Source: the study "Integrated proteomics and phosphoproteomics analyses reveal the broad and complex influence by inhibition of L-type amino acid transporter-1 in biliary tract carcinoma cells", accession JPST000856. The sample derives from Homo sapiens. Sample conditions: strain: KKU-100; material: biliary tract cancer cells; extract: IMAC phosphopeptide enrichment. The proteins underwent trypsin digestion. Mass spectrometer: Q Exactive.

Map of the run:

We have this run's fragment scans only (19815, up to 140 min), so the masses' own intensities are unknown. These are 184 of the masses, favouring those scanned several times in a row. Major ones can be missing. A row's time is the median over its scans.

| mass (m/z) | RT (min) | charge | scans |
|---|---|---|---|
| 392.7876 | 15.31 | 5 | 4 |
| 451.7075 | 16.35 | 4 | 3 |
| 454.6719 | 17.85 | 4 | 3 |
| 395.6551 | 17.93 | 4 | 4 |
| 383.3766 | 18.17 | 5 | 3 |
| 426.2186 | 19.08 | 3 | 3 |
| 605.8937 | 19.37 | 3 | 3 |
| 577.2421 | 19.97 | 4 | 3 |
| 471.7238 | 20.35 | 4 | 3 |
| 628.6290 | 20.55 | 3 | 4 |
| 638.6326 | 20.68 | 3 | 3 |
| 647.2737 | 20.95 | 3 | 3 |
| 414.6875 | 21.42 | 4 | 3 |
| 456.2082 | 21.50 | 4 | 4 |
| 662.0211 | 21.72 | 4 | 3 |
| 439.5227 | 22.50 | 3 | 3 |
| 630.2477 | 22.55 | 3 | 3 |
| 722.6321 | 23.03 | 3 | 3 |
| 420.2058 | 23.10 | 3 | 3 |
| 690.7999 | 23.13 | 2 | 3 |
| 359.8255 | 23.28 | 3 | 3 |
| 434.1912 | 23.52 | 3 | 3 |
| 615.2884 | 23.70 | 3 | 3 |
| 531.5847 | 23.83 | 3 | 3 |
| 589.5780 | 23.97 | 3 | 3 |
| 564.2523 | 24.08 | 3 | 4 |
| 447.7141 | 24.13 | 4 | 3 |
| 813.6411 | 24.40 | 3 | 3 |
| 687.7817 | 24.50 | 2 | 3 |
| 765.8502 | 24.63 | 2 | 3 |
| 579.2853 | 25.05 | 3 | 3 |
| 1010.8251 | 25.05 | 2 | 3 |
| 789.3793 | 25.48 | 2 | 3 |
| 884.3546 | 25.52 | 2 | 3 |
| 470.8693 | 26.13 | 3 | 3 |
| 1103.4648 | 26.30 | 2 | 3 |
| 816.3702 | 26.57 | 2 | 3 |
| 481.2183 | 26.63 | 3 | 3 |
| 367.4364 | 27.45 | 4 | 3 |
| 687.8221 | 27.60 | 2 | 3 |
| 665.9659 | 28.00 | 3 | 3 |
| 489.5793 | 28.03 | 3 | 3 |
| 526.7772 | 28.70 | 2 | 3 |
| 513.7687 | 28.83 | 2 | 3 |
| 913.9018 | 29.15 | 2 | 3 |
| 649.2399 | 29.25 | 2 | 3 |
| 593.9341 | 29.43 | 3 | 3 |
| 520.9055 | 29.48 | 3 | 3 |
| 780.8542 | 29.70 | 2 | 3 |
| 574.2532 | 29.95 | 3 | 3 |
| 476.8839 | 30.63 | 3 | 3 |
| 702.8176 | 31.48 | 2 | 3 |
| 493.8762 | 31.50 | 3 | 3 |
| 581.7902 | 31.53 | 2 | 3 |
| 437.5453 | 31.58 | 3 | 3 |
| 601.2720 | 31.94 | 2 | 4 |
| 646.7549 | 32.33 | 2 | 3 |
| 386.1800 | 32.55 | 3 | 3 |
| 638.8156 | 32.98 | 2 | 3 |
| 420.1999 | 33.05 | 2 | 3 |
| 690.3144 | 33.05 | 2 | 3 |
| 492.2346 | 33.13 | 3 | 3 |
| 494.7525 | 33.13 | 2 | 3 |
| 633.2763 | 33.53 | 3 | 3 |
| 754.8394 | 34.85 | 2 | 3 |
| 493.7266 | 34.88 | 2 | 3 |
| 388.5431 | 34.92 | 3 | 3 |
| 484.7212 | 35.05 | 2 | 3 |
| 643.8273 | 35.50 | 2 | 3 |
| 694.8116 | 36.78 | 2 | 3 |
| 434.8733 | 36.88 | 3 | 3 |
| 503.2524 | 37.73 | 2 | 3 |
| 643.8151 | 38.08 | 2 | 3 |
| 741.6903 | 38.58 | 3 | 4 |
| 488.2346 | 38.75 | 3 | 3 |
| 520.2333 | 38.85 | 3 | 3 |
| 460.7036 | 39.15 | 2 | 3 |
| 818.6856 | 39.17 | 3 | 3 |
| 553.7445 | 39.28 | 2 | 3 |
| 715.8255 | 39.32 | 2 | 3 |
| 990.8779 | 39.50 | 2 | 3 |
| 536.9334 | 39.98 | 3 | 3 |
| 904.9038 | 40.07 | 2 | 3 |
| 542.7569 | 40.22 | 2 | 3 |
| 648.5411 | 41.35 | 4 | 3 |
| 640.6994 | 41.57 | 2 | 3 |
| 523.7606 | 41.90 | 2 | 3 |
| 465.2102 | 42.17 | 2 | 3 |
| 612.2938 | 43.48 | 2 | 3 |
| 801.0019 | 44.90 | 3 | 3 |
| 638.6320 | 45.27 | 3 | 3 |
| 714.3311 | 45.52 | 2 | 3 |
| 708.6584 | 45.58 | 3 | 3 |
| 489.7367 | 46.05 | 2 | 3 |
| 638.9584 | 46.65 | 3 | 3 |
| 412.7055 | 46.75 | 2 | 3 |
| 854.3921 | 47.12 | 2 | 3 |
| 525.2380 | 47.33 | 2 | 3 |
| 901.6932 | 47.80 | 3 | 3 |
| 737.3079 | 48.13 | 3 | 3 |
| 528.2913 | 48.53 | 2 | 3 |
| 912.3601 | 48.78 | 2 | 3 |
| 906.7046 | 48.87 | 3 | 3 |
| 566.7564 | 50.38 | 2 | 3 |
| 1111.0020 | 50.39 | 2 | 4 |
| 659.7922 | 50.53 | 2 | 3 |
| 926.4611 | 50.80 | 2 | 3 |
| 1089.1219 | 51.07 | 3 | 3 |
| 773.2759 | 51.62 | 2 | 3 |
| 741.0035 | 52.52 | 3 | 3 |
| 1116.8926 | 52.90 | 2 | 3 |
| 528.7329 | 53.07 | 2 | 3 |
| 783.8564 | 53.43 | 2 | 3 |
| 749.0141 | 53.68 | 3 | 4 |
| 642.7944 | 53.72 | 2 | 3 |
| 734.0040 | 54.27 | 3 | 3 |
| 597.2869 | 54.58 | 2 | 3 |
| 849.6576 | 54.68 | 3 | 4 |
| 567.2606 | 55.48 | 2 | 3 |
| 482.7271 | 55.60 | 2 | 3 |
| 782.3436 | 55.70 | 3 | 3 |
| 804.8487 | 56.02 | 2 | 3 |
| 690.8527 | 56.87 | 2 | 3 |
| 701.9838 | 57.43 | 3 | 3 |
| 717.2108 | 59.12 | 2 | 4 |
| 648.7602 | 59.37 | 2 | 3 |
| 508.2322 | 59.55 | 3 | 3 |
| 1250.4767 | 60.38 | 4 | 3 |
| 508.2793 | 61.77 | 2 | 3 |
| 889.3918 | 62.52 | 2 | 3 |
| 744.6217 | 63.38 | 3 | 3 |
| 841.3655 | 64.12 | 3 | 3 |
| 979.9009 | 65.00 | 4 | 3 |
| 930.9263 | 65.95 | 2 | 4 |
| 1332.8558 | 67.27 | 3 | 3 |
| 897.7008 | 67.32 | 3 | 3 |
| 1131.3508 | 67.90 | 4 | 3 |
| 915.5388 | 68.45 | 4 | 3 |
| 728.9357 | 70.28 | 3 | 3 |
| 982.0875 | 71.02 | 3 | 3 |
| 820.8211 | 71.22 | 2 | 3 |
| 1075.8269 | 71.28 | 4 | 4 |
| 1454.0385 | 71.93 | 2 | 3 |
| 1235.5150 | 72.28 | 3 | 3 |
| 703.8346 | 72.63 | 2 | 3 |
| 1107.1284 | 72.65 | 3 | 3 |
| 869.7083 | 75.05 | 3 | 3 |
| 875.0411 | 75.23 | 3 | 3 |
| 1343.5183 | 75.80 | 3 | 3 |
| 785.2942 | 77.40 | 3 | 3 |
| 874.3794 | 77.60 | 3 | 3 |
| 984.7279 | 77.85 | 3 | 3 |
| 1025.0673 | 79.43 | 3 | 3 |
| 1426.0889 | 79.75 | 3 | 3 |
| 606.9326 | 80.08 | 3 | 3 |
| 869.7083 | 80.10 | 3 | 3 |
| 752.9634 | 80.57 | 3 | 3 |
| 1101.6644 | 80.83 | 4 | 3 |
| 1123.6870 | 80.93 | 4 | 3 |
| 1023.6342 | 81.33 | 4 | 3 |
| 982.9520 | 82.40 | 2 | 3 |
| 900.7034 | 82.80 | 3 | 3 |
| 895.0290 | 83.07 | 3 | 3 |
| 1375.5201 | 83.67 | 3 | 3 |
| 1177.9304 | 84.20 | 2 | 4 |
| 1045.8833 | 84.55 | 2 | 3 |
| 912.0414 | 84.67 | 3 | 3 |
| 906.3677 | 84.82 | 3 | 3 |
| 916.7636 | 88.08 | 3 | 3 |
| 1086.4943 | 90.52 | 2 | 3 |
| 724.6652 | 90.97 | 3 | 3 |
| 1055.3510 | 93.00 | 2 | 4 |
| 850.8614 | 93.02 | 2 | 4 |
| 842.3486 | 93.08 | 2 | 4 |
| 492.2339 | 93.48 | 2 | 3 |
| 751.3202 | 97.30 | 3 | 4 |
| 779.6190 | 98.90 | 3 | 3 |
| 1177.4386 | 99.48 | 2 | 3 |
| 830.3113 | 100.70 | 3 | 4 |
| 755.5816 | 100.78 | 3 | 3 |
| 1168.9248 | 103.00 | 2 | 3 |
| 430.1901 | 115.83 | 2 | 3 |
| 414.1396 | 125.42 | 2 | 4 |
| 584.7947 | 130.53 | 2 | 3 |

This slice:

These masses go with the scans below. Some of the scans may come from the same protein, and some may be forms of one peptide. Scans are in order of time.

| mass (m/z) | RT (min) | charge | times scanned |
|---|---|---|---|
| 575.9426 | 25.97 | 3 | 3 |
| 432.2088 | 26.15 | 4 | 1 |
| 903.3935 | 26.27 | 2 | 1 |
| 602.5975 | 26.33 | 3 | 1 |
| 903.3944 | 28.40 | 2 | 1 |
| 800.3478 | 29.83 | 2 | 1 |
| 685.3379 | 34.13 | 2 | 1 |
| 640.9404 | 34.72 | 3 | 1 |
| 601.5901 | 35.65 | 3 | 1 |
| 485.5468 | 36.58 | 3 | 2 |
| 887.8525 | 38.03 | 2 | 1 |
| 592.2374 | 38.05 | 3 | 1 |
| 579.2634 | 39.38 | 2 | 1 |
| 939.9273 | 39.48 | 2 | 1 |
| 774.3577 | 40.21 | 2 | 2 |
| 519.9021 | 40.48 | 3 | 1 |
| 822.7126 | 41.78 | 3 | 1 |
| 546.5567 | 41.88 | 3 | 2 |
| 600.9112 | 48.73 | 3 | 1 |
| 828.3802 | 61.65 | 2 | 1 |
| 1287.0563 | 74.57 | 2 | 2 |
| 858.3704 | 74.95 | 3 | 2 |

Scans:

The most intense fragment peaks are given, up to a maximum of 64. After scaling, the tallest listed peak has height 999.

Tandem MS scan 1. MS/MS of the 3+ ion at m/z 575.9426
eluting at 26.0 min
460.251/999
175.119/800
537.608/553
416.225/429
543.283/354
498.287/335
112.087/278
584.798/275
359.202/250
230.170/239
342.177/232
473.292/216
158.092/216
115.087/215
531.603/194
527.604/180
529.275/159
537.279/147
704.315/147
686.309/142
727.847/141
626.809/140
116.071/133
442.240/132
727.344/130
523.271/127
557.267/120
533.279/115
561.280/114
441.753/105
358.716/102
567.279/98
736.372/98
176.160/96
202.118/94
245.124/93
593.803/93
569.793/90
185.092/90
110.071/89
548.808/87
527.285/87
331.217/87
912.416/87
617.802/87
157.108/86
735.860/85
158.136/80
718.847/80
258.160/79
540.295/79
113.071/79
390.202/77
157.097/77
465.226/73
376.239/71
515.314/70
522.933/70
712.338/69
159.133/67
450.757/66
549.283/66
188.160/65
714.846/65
Best match: [TMT6plex]-ERPSS[Phospho]REDTPSR (medium, 65%); or [TMT6plex]-ERPS[Phospho]SREDTPSR (very low, 30%)
Same sequence; the site is what is uncertain.
From: Tight junction protein 2 (TJP2, Q9UDY2)
Fragment ions for the first candidate: 112.087 Imm-R-NH3, 157.097 PS-CO internal, 157.108 y1-H2O, 158.092 y1-NH3, 175.119 y1, 185.092 PS internal, 230.170 cleaved tag, 245.124 y2-NH3, 258.160 b2++, 331.217 a1, 342.177 y3-NH3, 359.202 y3, 442.240 y4-H2O, 460.251 y4, 465.226 y8-H3PO4++, 498.287 b2-NH3, 515.314 b2, 527.285 b7-H3PO4++, 543.283 precursor-H3PO4+++, 557.267 y5-H2O, 584.798 b8-H3PO4++, 686.309 y6-H2O, 704.315 y6

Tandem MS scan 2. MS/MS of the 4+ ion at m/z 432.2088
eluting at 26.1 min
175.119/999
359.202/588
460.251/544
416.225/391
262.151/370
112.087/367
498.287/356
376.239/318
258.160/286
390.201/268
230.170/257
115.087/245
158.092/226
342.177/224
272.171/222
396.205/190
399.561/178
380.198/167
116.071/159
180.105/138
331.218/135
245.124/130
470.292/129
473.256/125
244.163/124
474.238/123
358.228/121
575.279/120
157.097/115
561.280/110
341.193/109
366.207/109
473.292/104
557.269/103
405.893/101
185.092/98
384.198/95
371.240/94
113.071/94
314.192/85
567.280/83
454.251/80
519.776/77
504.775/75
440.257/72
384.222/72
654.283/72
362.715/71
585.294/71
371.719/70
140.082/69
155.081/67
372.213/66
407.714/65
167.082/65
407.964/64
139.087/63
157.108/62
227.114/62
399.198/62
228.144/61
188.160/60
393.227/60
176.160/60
Best match: [TMT6plex]-ERPSS[Phospho]REDTPSR (medium, 70%); or [TMT6plex]-ERPS[Phospho]SREDTPSR (very low, 25%)
Same sequence; the site is what is uncertain.
From: Tight junction protein 2 (TJP2, Q9UDY2)
Fragment ions for the first candidate: 112.087 Imm-R-NH3, 157.097 PS-CO internal, 157.108 y1-H2O, 158.092 y1-NH3, 167.082 PS-H2O internal, 175.119 y1, 180.105 y3++, 185.092 PS internal, 230.170 cleaved tag, 245.124 y2-NH3, 258.160 b2++, 262.151 y2, 331.218 a1, 341.193 y3-H2O, 342.177 y3-NH3, 359.202 y3, 407.714 precursor-H3PO4++++, 407.964 precursor-H3PO4++++ isotope, 460.251 y4, 498.287 b2-NH3, 557.269 y5-H2O, 575.279 y5

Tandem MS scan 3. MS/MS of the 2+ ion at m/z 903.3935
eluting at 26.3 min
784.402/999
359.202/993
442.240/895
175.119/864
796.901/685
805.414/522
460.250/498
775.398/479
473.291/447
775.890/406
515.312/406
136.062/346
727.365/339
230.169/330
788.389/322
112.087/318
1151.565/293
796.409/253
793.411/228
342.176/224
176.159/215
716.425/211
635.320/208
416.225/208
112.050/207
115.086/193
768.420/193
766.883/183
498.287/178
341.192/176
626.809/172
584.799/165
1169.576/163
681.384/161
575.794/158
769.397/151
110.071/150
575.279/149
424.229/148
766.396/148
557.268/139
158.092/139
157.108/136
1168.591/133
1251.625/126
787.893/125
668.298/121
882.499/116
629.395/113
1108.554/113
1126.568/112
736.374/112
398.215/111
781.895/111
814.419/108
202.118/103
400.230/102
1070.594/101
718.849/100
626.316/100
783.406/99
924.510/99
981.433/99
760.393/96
Best match: [TMT6plex]-ERPSS[Phospho]REDT[Phospho]PSR (medium, 80%); or [TMT6plex]-ERPS[Phospho]SREDT[Phospho]PSR (very low, 10%)
Same sequence; the site is what is uncertain.
From: Tight junction protein 2 (TJP2, Q9UDY2)
Fragment ions for the first candidate: 112.087 Imm-R-NH3, 157.108 y1-H2O, 158.092 y1-NH3, 175.119 y1, 230.169 cleaved tag, 341.192 y3-H2O, 342.176 y3-NH3, 359.202 y3, 442.240 y4-H3PO4, 498.287 b2-NH3, 515.312 b2, 557.268 y5-H3PO4, 584.799 b8-H3PO4++, 681.384 b4-H2O, 768.420 b5-H3PO4, 924.510 b6-H3PO4, 1168.591 b8-H3PO4

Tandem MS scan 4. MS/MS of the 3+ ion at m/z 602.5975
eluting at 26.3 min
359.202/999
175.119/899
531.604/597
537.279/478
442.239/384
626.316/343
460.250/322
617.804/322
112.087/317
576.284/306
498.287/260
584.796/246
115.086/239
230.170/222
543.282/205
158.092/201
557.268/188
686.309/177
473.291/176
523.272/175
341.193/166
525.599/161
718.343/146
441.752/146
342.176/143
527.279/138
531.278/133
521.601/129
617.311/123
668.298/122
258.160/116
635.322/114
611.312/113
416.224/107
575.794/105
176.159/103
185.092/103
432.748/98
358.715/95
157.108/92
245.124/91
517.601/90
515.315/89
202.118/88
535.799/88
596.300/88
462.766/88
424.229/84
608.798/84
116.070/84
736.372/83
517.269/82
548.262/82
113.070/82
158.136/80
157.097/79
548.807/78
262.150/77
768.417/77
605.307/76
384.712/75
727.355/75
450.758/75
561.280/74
Best match: [TMT6plex]-ERPSS[Phospho]REDT[Phospho]PSR (medium, 80%); or [TMT6plex]-ERPS[Phospho]SREDT[Phospho]PSR (very low, 15%)
Same sequence; the site is what is uncertain.
From: Tight junction protein 2 (TJP2, Q9UDY2)
Fragment ions for the first candidate: 112.087 Imm-R-NH3, 157.097 PS-CO internal, 157.108 y1-H2O, 158.092 y1-NH3, 175.119 y1, 185.092 PS internal, 230.170 cleaved tag, 245.124 y2-NH3, 258.160 b2++, 262.150 y2, 341.193 y3-H2O, 342.176 y3-NH3, 359.202 y3, 384.712 b5-H3PO4++, 442.239 y4-H3PO4, 462.766 b6-H3PO4++, 498.287 b2-NH3, 515.315 b2, 527.279 b7-H3PO4++, 557.268 y5-H3PO4, 584.796 b8-H3PO4++, 686.309 y6-H3PO4, 768.417 b5-H3PO4

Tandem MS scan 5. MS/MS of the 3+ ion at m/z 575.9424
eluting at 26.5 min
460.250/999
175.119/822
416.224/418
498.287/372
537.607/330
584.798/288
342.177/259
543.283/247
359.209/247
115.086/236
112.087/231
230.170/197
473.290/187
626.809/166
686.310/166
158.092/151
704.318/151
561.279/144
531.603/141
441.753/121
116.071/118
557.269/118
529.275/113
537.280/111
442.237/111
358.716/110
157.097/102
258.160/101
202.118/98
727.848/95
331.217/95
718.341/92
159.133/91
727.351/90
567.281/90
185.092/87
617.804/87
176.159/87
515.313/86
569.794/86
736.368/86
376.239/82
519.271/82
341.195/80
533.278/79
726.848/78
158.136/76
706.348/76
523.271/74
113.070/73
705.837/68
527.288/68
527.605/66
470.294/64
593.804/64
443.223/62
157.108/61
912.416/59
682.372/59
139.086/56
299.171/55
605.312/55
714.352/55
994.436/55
Best match: [TMT6plex]-ERPSS[Phospho]REDTPSR (low, 60%); or [TMT6plex]-ERPS[Phospho]SREDTPSR (low, 40%)
Same sequence; the site is what is uncertain.
From: Tight junction protein 2 (TJP2, Q9UDY2)
Fragment ions for the first candidate: 112.087 Imm-R-NH3, 157.097 PS-CO internal, 157.108 y1-H2O, 158.092 y1-NH3, 175.119 y1, 185.092 PS internal, 230.170 cleaved tag, 258.160 b2++, 331.217 a1, 341.195 y3-H2O, 342.177 y3-NH3, 359.209 b1, 442.237 y4-H2O, 443.223 y4-NH3, 460.250 y4, 498.287 b2-NH3, 515.313 b2, 527.288 b7-H3PO4++, 543.283 precursor-H3PO4+++, 557.269 y5-H2O, 584.798 b8-H3PO4++, 682.372 b4-NH3, 686.310 y6-H2O, 704.318 y6

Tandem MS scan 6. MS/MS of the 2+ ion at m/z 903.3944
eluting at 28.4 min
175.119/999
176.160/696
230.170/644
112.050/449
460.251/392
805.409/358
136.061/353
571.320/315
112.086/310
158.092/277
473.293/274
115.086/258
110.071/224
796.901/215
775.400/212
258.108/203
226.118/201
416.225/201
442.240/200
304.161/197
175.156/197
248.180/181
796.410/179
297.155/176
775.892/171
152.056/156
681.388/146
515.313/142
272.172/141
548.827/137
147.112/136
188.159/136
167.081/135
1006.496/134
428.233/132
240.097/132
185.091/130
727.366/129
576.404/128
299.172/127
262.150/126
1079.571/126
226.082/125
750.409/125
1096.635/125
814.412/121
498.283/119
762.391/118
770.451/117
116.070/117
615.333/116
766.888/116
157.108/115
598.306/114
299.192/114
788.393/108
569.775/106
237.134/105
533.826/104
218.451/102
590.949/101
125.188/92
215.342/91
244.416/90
Best match: [TMT6plex]-ERPS[Phospho]S[Phospho]REDTPSR (low, 45%); or [TMT6plex]-ERPSS[Phospho]REDT[Phospho]PSR (very low, 15%); or [TMT6plex]-ERPSS[Phospho]REDTPS[Phospho]R (very low, 10%); or [TMT6plex]-ERPS[Phospho]SREDT[Phospho]PSR (very low, 10%)
Same sequence; the site is what is uncertain.
From: Tight junction protein 2 (TJP2, Q9UDY2), if the peptide is right
Fragment ions for the first candidate: 112.086 Imm-R-NH3, 157.108 y1-H2O, 158.092 y1-NH3, 175.119 y1, 230.170 cleaved tag, 262.150 y2, 442.240 y4-H2O, 460.251 y4, 498.283 b2-NH3, 515.313 b2, 681.388 b4-H3PO4

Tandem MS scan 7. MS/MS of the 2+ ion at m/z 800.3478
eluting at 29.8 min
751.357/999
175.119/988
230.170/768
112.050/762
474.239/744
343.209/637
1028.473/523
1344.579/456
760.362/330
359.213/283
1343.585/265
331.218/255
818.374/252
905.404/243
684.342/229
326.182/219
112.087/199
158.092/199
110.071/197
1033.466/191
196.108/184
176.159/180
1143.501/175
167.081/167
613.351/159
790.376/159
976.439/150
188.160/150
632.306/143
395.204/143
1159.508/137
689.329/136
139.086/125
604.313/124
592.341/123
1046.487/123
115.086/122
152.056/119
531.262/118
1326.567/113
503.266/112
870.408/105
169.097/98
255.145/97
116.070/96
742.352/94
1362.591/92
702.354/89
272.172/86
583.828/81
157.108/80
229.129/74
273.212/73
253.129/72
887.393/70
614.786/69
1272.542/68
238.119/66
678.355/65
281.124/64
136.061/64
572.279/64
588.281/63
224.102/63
Best match: [TMT6plex]-EDGTGESAGGS[Phospho]PAR (high, 99%)
From: Syntaphilin (SNPH, O15079)
Fragment ions: 112.087 Imm-R-NH3, 157.108 y1-H2O, 158.092 y1-NH3, 169.097 PA internal, 175.119 y1, 229.129 y2-NH3, 230.170 cleaved tag, 326.182 y3-NH3, 331.218 a1, 343.209 y3, 359.213 b1, 474.239 b2, 503.266 a3, 531.262 b3, 604.313 a4, 632.306 b4, 684.342 y8-H3PO4, 689.329 b5, 751.357 precursor-H3PO4++, 790.376 a6, 818.374 b6, 870.408 y10-H3PO4, 887.393 b7-H2O, 905.404 b7, 976.439 b8, 1028.473 y12-H3PO4, 1033.466 b9, 1143.501 y13-H3PO4, 1159.508 b11-H3PO4

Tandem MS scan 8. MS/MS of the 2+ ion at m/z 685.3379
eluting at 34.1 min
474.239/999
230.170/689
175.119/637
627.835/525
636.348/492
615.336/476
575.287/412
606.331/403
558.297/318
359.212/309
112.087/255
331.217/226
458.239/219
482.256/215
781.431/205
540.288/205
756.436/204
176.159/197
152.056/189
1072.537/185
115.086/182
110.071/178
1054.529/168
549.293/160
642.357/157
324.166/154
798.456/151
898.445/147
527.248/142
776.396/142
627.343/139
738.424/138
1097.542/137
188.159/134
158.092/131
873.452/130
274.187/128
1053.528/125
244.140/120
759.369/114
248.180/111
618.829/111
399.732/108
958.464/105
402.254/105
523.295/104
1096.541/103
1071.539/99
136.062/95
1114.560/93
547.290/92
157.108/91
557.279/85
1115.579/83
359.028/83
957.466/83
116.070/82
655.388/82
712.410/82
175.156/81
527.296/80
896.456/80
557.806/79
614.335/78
Best match: [TMT6plex]-EDTPSRLS[Phospho]R (high, 99%)
From: Tight junction protein 2 (TJP2, Q9UDY2)
Fragment ions: 112.087 Imm-R-NH3, 157.108 y1-H2O, 158.092 y1-NH3, 175.119 y1, 230.170 cleaved tag, 244.140 y2-H3PO4, 331.217 a1, 359.212 b1, 399.732 y7-H3PO4++, 458.239 b6++, 474.239 b2, 547.290 a3, 549.293 b8-H3PO4++, 557.279 b3-H2O, 575.287 b3, 636.348 precursor-H3PO4++, 759.369 b5, 798.456 y7-H3PO4, 898.445 b6-NH3

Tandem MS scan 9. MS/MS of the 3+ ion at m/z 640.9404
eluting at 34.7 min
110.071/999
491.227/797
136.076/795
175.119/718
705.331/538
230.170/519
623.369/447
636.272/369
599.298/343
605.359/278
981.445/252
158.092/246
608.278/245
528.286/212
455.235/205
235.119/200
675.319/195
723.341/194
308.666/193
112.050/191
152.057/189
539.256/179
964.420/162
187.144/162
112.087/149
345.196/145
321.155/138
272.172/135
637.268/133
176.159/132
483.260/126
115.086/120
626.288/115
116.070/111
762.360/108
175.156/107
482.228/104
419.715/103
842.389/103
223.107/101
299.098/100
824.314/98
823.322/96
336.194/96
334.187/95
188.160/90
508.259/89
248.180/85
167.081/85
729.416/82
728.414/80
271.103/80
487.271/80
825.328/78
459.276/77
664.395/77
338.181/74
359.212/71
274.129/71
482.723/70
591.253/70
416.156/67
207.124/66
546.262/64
Best match: [TMT6plex]-DRDYSDHPS[Phospho]GGSYR (high, 98%)
From: RNA-binding motif protein, X chromosome (RBMX, P38159) (or a close relative)
Fragment ions: 110.071 Imm-H, 112.087 Imm-R-NH3, 136.076 Imm-Y, 158.092 y1-NH3, 175.119 y1, 207.124 HP-CO internal, 230.170 cleaved tag, 235.119 HP internal, 308.666 b3++, 321.155 y2-NH3, 338.181 y2, 345.196 b1, 491.227 b6++, 539.256 y5, 599.298 b3-NH3, 608.278 b8++, 705.331 y7-H3PO4, 762.360 b4-NH3, 842.389 y8-H3PO4, 964.420 b6-NH3, 981.445 b6

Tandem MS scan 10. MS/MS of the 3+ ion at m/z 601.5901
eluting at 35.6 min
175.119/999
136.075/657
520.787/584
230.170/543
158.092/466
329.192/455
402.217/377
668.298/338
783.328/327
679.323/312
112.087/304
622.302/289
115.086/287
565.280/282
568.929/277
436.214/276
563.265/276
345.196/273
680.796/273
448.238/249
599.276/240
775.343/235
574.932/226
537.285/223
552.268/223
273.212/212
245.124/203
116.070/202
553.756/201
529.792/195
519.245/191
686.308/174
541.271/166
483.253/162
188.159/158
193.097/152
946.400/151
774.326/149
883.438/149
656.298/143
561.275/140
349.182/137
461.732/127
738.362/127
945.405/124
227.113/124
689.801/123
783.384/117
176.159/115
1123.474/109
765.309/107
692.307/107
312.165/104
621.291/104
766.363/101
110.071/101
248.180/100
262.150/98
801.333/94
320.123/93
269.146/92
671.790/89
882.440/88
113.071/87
Best match: [TMT6plex]-DGYGGSRDS[Phospho]YSSSR (fairly high, 95%)
From: RNA-binding motif protein, X chromosome (RBMX, P38159) (or a close relative)
Fragment ions: 112.087 Imm-R-NH3, 136.075 Imm-Y, 158.092 y1-NH3, 175.119 y1, 230.170 cleaved tag, 245.124 y2-NH3, 262.150 y2, 345.196 b1, 349.182 y3, 402.217 b2, 436.214 y4, 461.732 b7++, 519.245 b8++, 537.285 a3, 553.756 b9-H3PO4++, 565.280 b3, 568.929 precursor-H3PO4+++, 599.276 y5, 622.302 b4, 668.298 y6-H3PO4, 679.323 b5, 680.796 y13-H3PO4++, 783.328 y7-H3PO4

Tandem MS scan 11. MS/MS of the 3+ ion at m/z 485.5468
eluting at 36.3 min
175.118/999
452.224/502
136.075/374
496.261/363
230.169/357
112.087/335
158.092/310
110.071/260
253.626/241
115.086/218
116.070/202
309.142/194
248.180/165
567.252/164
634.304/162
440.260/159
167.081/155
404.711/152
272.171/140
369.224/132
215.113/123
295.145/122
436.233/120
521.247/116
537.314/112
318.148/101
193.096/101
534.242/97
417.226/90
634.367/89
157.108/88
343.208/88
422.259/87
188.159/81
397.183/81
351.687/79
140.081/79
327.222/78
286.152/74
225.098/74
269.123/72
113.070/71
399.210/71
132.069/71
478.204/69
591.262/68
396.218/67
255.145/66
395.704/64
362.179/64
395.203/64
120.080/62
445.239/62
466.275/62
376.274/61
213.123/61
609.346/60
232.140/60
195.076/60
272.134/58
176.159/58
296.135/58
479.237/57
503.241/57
Best match: [TMT6plex]-GYS[Phospho]DRDGYGR (fairly high, 95%)
From: RNA-binding motif protein, X chromosome (RBMX, P38159)
Fragment ions: 112.087 Imm-R-NH3, 136.075 Imm-Y, 157.108 y1-H2O, 158.092 y1-NH3, 175.118 y1, 215.113 y2-NH3, 230.169 cleaved tag, 232.140 y2, 362.179 y6++, 395.203 y3, 395.704 b5-H3PO4++, 422.259 a2, 452.224 y4, 567.252 y5, 634.304 b4-H3PO4

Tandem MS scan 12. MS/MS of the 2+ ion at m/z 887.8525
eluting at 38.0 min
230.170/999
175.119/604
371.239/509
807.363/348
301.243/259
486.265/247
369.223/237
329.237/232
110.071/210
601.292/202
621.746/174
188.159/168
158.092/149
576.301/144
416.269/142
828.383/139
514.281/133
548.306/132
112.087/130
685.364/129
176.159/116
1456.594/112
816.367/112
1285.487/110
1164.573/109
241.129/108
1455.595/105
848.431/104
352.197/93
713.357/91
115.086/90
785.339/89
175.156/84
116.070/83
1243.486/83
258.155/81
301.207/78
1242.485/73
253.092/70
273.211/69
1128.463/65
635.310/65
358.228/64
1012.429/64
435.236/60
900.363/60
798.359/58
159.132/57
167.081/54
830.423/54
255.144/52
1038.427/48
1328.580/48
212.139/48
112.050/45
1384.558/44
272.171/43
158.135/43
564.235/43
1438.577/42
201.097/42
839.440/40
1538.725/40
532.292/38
Best match: [TMT6plex]-VSC[Carbamidomethyl]HDS[Phospho]DDDIM[Oxidation]R (high, 99%)
From: Nucleolar protein 8 (NOL8, Q76FK4)
Fragment ions: 110.071 Imm-H, 112.087 Imm-R-NH3, 158.092 y1-NH3, 175.119 y1, 230.170 cleaved tag, 258.155 y2-CH4SO, 301.243 a1, 329.237 b1, 371.239 y3-CH4SO, 416.269 b2, 435.236 y3, 486.265 y4-CH4SO, 548.306 a3, 564.235 b8-H3PO4++, 576.301 b3, 601.292 y5-CH4SO, 621.746 b9-H3PO4++, 685.364 a4, 713.357 b4, 828.383 b5, 1012.429 b7-H3PO4, 1242.485 b9-H3PO4, 1243.486 b9-H3PO4 isotope

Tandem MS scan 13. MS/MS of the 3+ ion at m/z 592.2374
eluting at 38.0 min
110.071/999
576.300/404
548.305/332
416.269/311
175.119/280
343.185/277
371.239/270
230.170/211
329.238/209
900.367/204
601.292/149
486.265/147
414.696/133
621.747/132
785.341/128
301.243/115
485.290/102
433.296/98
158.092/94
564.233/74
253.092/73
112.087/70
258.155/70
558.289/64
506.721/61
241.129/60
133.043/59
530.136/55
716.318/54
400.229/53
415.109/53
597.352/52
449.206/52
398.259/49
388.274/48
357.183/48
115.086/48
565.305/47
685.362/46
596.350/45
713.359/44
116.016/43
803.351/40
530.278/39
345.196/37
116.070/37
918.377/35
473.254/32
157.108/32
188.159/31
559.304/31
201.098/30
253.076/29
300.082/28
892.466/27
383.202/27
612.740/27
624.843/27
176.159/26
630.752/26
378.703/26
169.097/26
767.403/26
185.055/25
Same neutral mass as scan 12, in a different charge state and at about the same time. The peaks in common include scan 12's b1, b2, b3, b4 and y1.
Best match: [TMT6plex]-VSC[Carbamidomethyl]HDS[Phospho]DDDIM[Oxidation]R (high, 99%)
From: Nucleolar protein 8 (NOL8, Q76FK4)
Fragment ions: 110.071 Imm-H, 112.087 Imm-R-NH3, 133.043 Imm-C(cam), 157.108 y1-H2O, 158.092 y1-NH3, 175.119 y1, 230.170 cleaved tag, 253.092 HD internal, 258.155 y2-CH4SO, 301.243 a1, 329.238 b1, 357.183 b4++, 371.239 y3-CH4SO, 388.274 a2, 398.259 b2-H2O, 414.696 b5++, 416.269 b2, 449.206 b6-H3PO4++, 486.265 y4-CH4SO, 506.721 b7-H3PO4++, 548.305 a3, 558.289 b3-H2O, 564.233 b8-H3PO4++, 576.300 b3, 601.292 y5-CH4SO, 621.747 b9-H3PO4++, 685.362 a4, 713.359 b4, 716.318 y6-CH4SO

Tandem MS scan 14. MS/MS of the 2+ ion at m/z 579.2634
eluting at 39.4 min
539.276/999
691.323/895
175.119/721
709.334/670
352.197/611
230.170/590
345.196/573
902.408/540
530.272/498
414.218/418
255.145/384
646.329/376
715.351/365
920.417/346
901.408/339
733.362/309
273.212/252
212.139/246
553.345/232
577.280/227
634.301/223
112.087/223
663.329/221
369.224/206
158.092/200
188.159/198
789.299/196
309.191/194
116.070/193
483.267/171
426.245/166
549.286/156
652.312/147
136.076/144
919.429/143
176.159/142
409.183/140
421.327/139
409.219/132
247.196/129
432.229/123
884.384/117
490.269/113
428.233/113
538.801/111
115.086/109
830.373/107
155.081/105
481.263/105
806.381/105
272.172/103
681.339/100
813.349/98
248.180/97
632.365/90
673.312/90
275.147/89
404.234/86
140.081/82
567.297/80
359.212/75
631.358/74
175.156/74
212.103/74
Best match: [TMT6plex]-DS[Phospho]YGGPPR (high, 99%)
From: RNA-binding motif protein, X chromosome (RBMX, P38159) (or a close relative)
Fragment ions: 112.087 Imm-R-NH3, 136.076 Imm-Y, 155.081 GP internal, 158.092 y1-NH3, 175.119 y1, 212.103 GGP internal, 230.170 cleaved tag, 255.145 y2-NH3, 272.172 y2, 345.196 b1, 352.197 y3-NH3, 369.224 y3, 409.219 y4-NH3, 414.218 b2-H3PO4, 426.245 y4, 483.267 y5, 530.272 precursor-H3PO4++, 577.280 b3-H3PO4, 634.301 b4-H3PO4, 646.329 y6, 691.323 b5-H3PO4, 715.351 y7-H3PO4, 789.299 b5

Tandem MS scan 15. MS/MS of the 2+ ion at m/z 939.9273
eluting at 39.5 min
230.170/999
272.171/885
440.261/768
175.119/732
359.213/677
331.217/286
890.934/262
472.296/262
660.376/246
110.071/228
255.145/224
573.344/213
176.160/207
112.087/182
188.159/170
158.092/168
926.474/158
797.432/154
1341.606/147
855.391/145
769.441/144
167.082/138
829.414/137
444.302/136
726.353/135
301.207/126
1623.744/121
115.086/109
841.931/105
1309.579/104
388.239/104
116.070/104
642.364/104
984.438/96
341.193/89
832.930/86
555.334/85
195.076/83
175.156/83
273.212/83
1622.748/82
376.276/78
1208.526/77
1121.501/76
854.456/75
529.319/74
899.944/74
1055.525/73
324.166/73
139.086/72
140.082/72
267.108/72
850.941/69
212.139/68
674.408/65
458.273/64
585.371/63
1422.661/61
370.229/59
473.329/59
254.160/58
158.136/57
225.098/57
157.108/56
Best match: [TMT6plex]-EITSHEEGGGDVS[Phospho]PR (high, 99%)
From: Isoform 3 of Ligand-dependent corepressor (LCOR, Q96JN0-3)
Fragment ions: 110.071 Imm-H, 112.087 Imm-R-NH3, 157.108 y1-H2O, 158.092 y1-NH3, 175.119 y1, 225.098 SH internal, 230.170 cleaved tag, 254.160 y2-H2O, 255.145 y2-NH3, 267.108 HE internal, 272.171 y2, 331.217 a1, 341.193 y3-H3PO4, 359.213 b1, 440.261 y4-H3PO4, 444.302 a2, 472.296 b2, 555.334 b3-H2O, 573.344 b3, 642.364 b4-H2O, 660.376 b4, 726.353 y8-H3PO4, 769.441 a5, 797.432 b5, 855.391 y9-H3PO4, 890.934 precursor-H3PO4++, 926.474 b6, 984.438 y10-H3PO4, 1055.525 b7, 1121.501 y11-H3PO4, 1208.526 y12-H3PO4, 1309.579 y13-H3PO4, 1341.606 b11, 1422.661 b12-H2O

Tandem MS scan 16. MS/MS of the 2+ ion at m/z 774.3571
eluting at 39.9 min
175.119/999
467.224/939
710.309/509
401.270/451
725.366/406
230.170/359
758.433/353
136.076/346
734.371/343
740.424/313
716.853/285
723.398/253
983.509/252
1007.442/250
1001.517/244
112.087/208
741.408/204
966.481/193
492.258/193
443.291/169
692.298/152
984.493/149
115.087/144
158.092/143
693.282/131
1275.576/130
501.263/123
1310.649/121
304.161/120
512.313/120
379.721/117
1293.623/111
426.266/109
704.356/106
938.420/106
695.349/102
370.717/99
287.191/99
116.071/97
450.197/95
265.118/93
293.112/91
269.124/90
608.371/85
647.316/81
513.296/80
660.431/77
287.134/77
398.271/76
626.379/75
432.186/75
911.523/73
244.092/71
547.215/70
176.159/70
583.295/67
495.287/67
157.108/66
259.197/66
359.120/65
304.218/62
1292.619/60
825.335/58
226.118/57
Best match: [TMT6plex]-GRS[Phospho]IDQDYER (high, 99%)
From: Tight junction protein 2 (TJP2, Q9UDY2)
Fragment ions: 112.087 Imm-R-NH3, 136.076 Imm-Y, 157.108 y1-H2O, 158.092 y1-NH3, 175.119 y1, 230.170 cleaved tag, 244.092 DQ internal, 259.197 a1, 265.118 YE-CO internal, 287.134 y2-NH3, 287.191 b1, 293.112 YE internal, 304.161 y2, 359.120 DQD internal, 370.717 b5-H3PO4++, 426.266 b2-NH3, 443.291 b2, 450.197 y3-NH3, 467.224 y3, 492.258 b7-H3PO4++, 512.313 b3-H3PO4, 692.298 y5-H2O, 693.282 y5-NH3, 710.309 y5, 725.366 precursor-H3PO4++, 740.424 b5-H3PO4, 825.335 y6, 938.420 y7, 983.509 b7-H3PO4, 1007.442 y8-H3PO4

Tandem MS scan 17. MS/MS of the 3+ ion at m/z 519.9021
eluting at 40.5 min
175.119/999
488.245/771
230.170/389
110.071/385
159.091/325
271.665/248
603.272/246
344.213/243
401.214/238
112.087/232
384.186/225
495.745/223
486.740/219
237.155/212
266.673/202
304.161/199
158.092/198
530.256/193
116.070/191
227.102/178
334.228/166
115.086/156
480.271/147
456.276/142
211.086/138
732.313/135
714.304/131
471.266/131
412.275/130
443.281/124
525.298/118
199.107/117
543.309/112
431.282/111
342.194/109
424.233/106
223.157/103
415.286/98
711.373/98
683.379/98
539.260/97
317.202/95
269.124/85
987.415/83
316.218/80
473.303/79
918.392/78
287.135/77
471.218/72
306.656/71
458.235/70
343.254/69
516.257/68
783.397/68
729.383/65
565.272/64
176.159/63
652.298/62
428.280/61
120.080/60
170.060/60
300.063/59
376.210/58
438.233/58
Best match: [TMT6plex]-SRS[Phospho]WEDSPER (high, 99%)
From: Tight junction protein 2 (TJP2, Q9UDY2)
Fragment ions: 112.087 Imm-R-NH3, 158.092 y1-NH3, 159.091 Imm-W, 175.119 y1, 199.107 PE-CO internal, 227.102 PE internal, 230.170 cleaved tag, 237.155 b2++, 271.665 b3-H3PO4++, 287.135 y2-NH3, 304.161 y2, 317.202 b1, 384.186 y3-NH3, 401.214 y3, 456.276 b2-NH3, 471.218 y4-NH3, 473.303 b2, 486.740 b6-H3PO4++, 488.245 y4, 530.256 b7-H3PO4++, 603.272 y5, 714.304 y6-H2O, 732.313 y6, 918.392 y7, 987.415 y8-H3PO4

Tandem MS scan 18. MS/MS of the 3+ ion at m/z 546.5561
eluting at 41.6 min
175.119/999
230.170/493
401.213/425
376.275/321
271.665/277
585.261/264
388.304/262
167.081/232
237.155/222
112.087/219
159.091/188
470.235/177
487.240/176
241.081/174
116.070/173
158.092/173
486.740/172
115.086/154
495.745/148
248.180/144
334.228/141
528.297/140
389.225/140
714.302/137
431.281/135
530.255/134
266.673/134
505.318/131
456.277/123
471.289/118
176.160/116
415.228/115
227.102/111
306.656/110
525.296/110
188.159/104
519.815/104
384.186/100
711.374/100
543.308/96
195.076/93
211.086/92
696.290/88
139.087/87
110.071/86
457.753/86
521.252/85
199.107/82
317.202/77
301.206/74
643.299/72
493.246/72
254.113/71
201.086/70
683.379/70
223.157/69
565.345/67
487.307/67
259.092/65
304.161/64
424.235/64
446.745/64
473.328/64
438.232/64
Compared with scan 17, the neutral mass is about 79.96 Da heavier. Shared peaks include that scan's b1, b2++, y1, y2 and y3.
Best match: [TMT6plex]-SRS[Phospho]WEDS[Phospho]PER (high, 99%)
From: Tight junction protein 2 (TJP2, Q9UDY2)
Fragment ions: 112.087 Imm-R-NH3, 158.092 y1-NH3, 159.091 Imm-W, 175.119 y1, 230.170 cleaved tag, 237.155 b2++, 271.665 b3-H3PO4++, 304.161 y2, 317.202 b1, 384.186 y3-NH3, 401.213 y3, 456.277 b2-NH3, 470.235 y4-H3PO4, 486.740 b6-H3PO4++, 487.240 b6-H3PO4++ isotope, 585.261 y5-H3PO4, 714.302 y6-H3PO4

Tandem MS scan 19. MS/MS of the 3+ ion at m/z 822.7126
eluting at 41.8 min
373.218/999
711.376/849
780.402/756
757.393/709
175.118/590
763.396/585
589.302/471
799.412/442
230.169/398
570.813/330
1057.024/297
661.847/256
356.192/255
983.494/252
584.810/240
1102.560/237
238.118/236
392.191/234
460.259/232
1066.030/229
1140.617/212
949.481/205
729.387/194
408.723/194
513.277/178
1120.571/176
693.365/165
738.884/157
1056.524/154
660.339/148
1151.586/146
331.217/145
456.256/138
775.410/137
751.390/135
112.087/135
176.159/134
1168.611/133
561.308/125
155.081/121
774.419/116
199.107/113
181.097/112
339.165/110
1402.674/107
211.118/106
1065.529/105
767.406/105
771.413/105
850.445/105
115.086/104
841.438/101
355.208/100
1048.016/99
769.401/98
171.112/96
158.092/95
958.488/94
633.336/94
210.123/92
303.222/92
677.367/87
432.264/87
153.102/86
Best match: [TMT6plex]-TEEARPSPAPGPGT[Phospho]PTGT[Phospho]PTR (fairly high, 95%)
From: TBC1 domain family member 10B (TBC1D10B, Q4KMP7)
Fragment ions: 112.087 Imm-R-NH3, 155.081 PG internal, 158.092 y1-NH3, 171.112 PT-CO internal, 175.118 y1, 181.097 PT-H2O internal, 199.107 PT internal, 230.169 cleaved tag, 303.222 a1, 331.217 b1, 355.208 y3-H2O, 356.192 y3-NH3, 373.218 y3, 408.723 b5++, 432.264 a2, 456.256 y4-H3PO4, 460.259 b2, 513.277 y5-H3PO4, 561.308 a3, 584.810 b9++, 589.302 b3, 633.336 b10++, 660.339 b4, 661.847 b11++, 711.376 y7-H3PO4, 738.884 b13++, 780.402 b14-H3PO4++, 799.412 b5-NH3, 983.494 b7-NH3, 1140.617 a9, 1151.586 b9-NH3, 1168.611 b9

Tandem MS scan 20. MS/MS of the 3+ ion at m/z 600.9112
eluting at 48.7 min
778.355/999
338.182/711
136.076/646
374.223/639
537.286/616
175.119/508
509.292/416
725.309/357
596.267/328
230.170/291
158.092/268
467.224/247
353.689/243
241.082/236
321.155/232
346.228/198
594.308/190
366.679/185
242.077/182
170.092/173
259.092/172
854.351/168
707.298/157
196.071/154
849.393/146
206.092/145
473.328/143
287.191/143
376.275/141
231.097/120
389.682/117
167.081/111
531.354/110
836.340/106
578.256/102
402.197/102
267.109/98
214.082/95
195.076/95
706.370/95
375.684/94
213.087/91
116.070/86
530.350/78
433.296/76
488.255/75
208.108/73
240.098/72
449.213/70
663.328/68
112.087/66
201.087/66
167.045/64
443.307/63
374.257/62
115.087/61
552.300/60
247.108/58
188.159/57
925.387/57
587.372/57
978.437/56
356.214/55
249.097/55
Best match: [TMT6plex]-GSYGS[Phospho]DAEEEEYR (high, 99%)
From: Tight junction protein 2 (TJP2, Q9UDY2)
Fragment ions: 112.087 Imm-R-NH3, 136.076 Imm-Y, 158.092 y1-NH3, 175.119 y1, 201.087 AE internal, 230.170 cleaved tag, 231.097 EE-CO internal, 241.082 EE-H2O internal, 259.092 EE internal, 287.191 b1, 321.155 y2-NH3, 338.182 y2, 346.228 a2, 356.214 b2-H2O, 374.223 b2, 449.213 y3-H2O, 467.224 y3, 509.292 a3, 537.286 b3, 578.256 y4-H2O, 594.308 b4, 596.267 y4, 663.328 b5-H3PO4, 707.298 y5-H2O, 725.309 y5, 778.355 b6-H3PO4, 836.340 y6-H2O, 849.393 b7-H3PO4, 854.351 y6, 925.387 y7, 978.437 b8-H3PO4

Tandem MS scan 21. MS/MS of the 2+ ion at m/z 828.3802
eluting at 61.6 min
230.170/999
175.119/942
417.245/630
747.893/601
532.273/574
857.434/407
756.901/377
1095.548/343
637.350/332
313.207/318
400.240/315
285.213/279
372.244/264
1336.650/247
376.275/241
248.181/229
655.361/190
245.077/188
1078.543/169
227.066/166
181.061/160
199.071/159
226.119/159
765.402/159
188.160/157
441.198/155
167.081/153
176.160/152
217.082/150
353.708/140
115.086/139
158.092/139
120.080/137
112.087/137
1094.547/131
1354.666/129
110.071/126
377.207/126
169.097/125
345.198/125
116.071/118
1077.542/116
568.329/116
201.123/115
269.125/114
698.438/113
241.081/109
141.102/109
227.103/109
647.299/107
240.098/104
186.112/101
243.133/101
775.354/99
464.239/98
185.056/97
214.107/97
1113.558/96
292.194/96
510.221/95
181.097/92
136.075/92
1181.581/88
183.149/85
Best match: [TMT6plex]-M[Oxidation]SPAS[Phospho]PIDDIER (high, 99%)
From: ELL-associated factor 2 (EAF2, Q96CJ1)
Fragment ions: 112.087 Imm-R-NH3, 158.092 y1-NH3, 175.119 y1, 230.170 cleaved tag, 377.207 b1, 400.240 b2-CH4SO, 417.245 y3, 441.198 PIDD internal, 464.239 b2, 532.273 y4, 568.329 b4-CH4SO, 647.299 y5, 857.434 y7, 1094.547 y10-H3PO4, 1181.581 y11-H3PO4

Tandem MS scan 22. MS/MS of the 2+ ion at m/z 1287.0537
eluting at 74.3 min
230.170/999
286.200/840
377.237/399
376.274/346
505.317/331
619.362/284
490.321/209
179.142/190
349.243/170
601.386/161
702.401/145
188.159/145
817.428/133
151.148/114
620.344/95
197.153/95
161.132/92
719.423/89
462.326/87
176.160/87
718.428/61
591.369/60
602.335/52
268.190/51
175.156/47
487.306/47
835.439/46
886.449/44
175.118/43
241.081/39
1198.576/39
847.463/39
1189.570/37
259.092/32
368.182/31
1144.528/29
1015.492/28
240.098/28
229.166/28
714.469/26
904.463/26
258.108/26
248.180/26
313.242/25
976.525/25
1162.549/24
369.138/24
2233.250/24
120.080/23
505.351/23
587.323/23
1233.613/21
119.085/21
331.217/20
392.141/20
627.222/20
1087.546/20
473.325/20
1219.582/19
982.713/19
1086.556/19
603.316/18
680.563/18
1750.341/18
Best match: [TMT6plex]-FLET[Phospho]DS[Phospho]EEEQEEVNEK[TMT6plex] (high, 99%)
From: Nucleolar protein 8 (NOL8, Q76FK4)
Fragment ions: 120.080 Imm-F, 230.170 cleaved tag, 349.243 a1, 376.274 y1, 377.237 b1, 462.326 a2, 487.306 y2-H2O, 490.321 b2, 505.317 y2, 591.369 a3, 602.335 y3-NH3, 619.362 b3, 702.401 b4-H3PO4, 718.428 y4, 817.428 b5-H3PO4, 847.463 y5, 1086.556 y7-H2O, 1087.546 y7-NH3, 1233.613 y8

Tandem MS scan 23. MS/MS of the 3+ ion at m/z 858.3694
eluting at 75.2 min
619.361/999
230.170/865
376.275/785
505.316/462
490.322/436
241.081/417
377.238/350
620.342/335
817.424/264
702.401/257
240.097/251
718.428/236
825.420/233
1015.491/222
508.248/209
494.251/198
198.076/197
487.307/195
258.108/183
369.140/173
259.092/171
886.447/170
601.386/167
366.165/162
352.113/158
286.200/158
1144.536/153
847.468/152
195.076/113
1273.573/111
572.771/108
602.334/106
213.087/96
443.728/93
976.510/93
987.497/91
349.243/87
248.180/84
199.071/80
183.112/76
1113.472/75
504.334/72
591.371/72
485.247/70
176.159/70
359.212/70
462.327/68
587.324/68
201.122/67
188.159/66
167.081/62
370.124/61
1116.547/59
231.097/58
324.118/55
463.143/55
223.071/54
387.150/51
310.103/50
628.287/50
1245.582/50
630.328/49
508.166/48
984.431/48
The same neutral mass as scan 22, in a different charge state. The peaks in common include scan 22's b1, b2, b3, y1, y2, y4 and y5.
Best match: [TMT6plex]-FLET[Phospho]DS[Phospho]EEEQEEVNEK[TMT6plex] (high, 99%)
From: Nucleolar protein 8 (NOL8, Q76FK4)
Fragment ions: 230.170 cleaved tag, 231.097 EE-CO internal, 240.097 EQ-H2O internal, 241.081 EE-H2O internal, 258.108 EQ internal, 259.092 EE internal, 349.243 a1, 369.140 EEQ-H2O internal, 376.275 y1, 377.238 b1, 387.150 EEQ internal, 462.327 a2, 487.307 y2-H2O, 490.322 b2, 505.316 y2, 591.371 a3, 602.334 y3-NH3, 619.361 b3, 702.401 b4-H3PO4, 718.428 y4, 817.424 b5-H3PO4, 847.468 y5, 976.510 y6, 984.431 b6-H3PO4, 1113.472 b7-H3PO4

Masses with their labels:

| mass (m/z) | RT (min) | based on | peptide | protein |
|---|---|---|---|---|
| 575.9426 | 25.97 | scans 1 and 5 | [TMT6plex]-ERPSS[Phospho]REDTPSR (site uncertain) | TJP2 |
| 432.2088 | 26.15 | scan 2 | [TMT6plex]-ERPSS[Phospho]REDTPSR (site uncertain) | TJP2 |
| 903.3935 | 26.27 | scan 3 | [TMT6plex]-ERPSS[Phospho]REDT[Phospho]PSR (site uncertain) | TJP2 |
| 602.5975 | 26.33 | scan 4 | [TMT6plex]-ERPSS[Phospho]REDT[Phospho]PSR (site uncertain) | TJP2 |
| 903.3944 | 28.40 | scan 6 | [TMT6plex]-ERPS[Phospho]S[Phospho]REDTPSR (only a guess) | TJP2, if the peptide is right |
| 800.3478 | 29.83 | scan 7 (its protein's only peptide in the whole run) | [TMT6plex]-EDGTGESAGGS[Phospho]PAR | SNPH (rests on one peptide) |
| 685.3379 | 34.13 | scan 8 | [TMT6plex]-EDTPSRLS[Phospho]R | TJP2 |
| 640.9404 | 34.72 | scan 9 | [TMT6plex]-DRDYSDHPS[Phospho]GGSYR | RBMX (or a close relative) |
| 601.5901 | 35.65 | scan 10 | [TMT6plex]-DGYGGSRDS[Phospho]YSSSR | RBMX (or a close relative) |
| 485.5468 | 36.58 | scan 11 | [TMT6plex]-GYS[Phospho]DRDGYGR | RBMX |
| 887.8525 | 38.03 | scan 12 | [TMT6plex]-VSC[Carbamidomethyl]HDS[Phospho]DDDIM[Oxidation]R | NOL8 |
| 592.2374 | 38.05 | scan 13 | [TMT6plex]-VSC[Carbamidomethyl]HDS[Phospho]DDDIM[Oxidation]R | NOL8 |
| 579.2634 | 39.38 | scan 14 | [TMT6plex]-DS[Phospho]YGGPPR | RBMX (or a close relative) |
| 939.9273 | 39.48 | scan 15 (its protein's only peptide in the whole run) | [TMT6plex]-EITSHEEGGGDVS[Phospho]PR | LCOR (rests on one peptide) |
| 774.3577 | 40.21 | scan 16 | [TMT6plex]-GRS[Phospho]IDQDYER | TJP2 |
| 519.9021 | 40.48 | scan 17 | [TMT6plex]-SRS[Phospho]WEDSPER | TJP2 |
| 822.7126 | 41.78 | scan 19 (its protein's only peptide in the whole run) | [TMT6plex]-TEEARPSPAPGPGT[Phospho]PTGT[Phospho]PTR | TBC1D10B (rests on one peptide) |
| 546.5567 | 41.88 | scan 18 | [TMT6plex]-SRS[Phospho]WEDS[Phospho]PER | TJP2 |
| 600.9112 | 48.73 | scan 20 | [TMT6plex]-GSYGS[Phospho]DAEEEEYR | TJP2 |
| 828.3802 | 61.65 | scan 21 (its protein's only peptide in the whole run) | [TMT6plex]-M[Oxidation]SPAS[Phospho]PIDDIER | EAF2 (rests on one peptide) |
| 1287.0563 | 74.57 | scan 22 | [TMT6plex]-FLET[Phospho]DS[Phospho]EEEQEEVNEK[TMT6plex] | NOL8 |
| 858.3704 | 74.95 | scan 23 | [TMT6plex]-FLET[Phospho]DS[Phospho]EEEQEEVNEK[TMT6plex] | NOL8 |

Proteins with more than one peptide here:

- Scans 1, 2, 3, 4, 5, 8, 16, 17, 18 and 20: 5 peptides of Tight junction protein 2 (TJP2, Q9UDY2). These scans cover residues 168-177, 242-251, 437-451 and 1155-1167 of its 1190 residues. Scan 6 may belong here too.
- Scans 9, 10, 11 and 14: 4 peptides of RNA-binding motif protein, X chromosome (RBMX, P38159). These scans cover residues 188-195, 259-282 and 318-331 of its 391 residues. 3 of the peptides could also come from a close relative.
- Scans 12, 13, 22 and 23: 2 peptides of Nucleolar protein 8 (NOL8, Q76FK4). These scans cover residues 360-371 and 885-900 of its 1167 residues.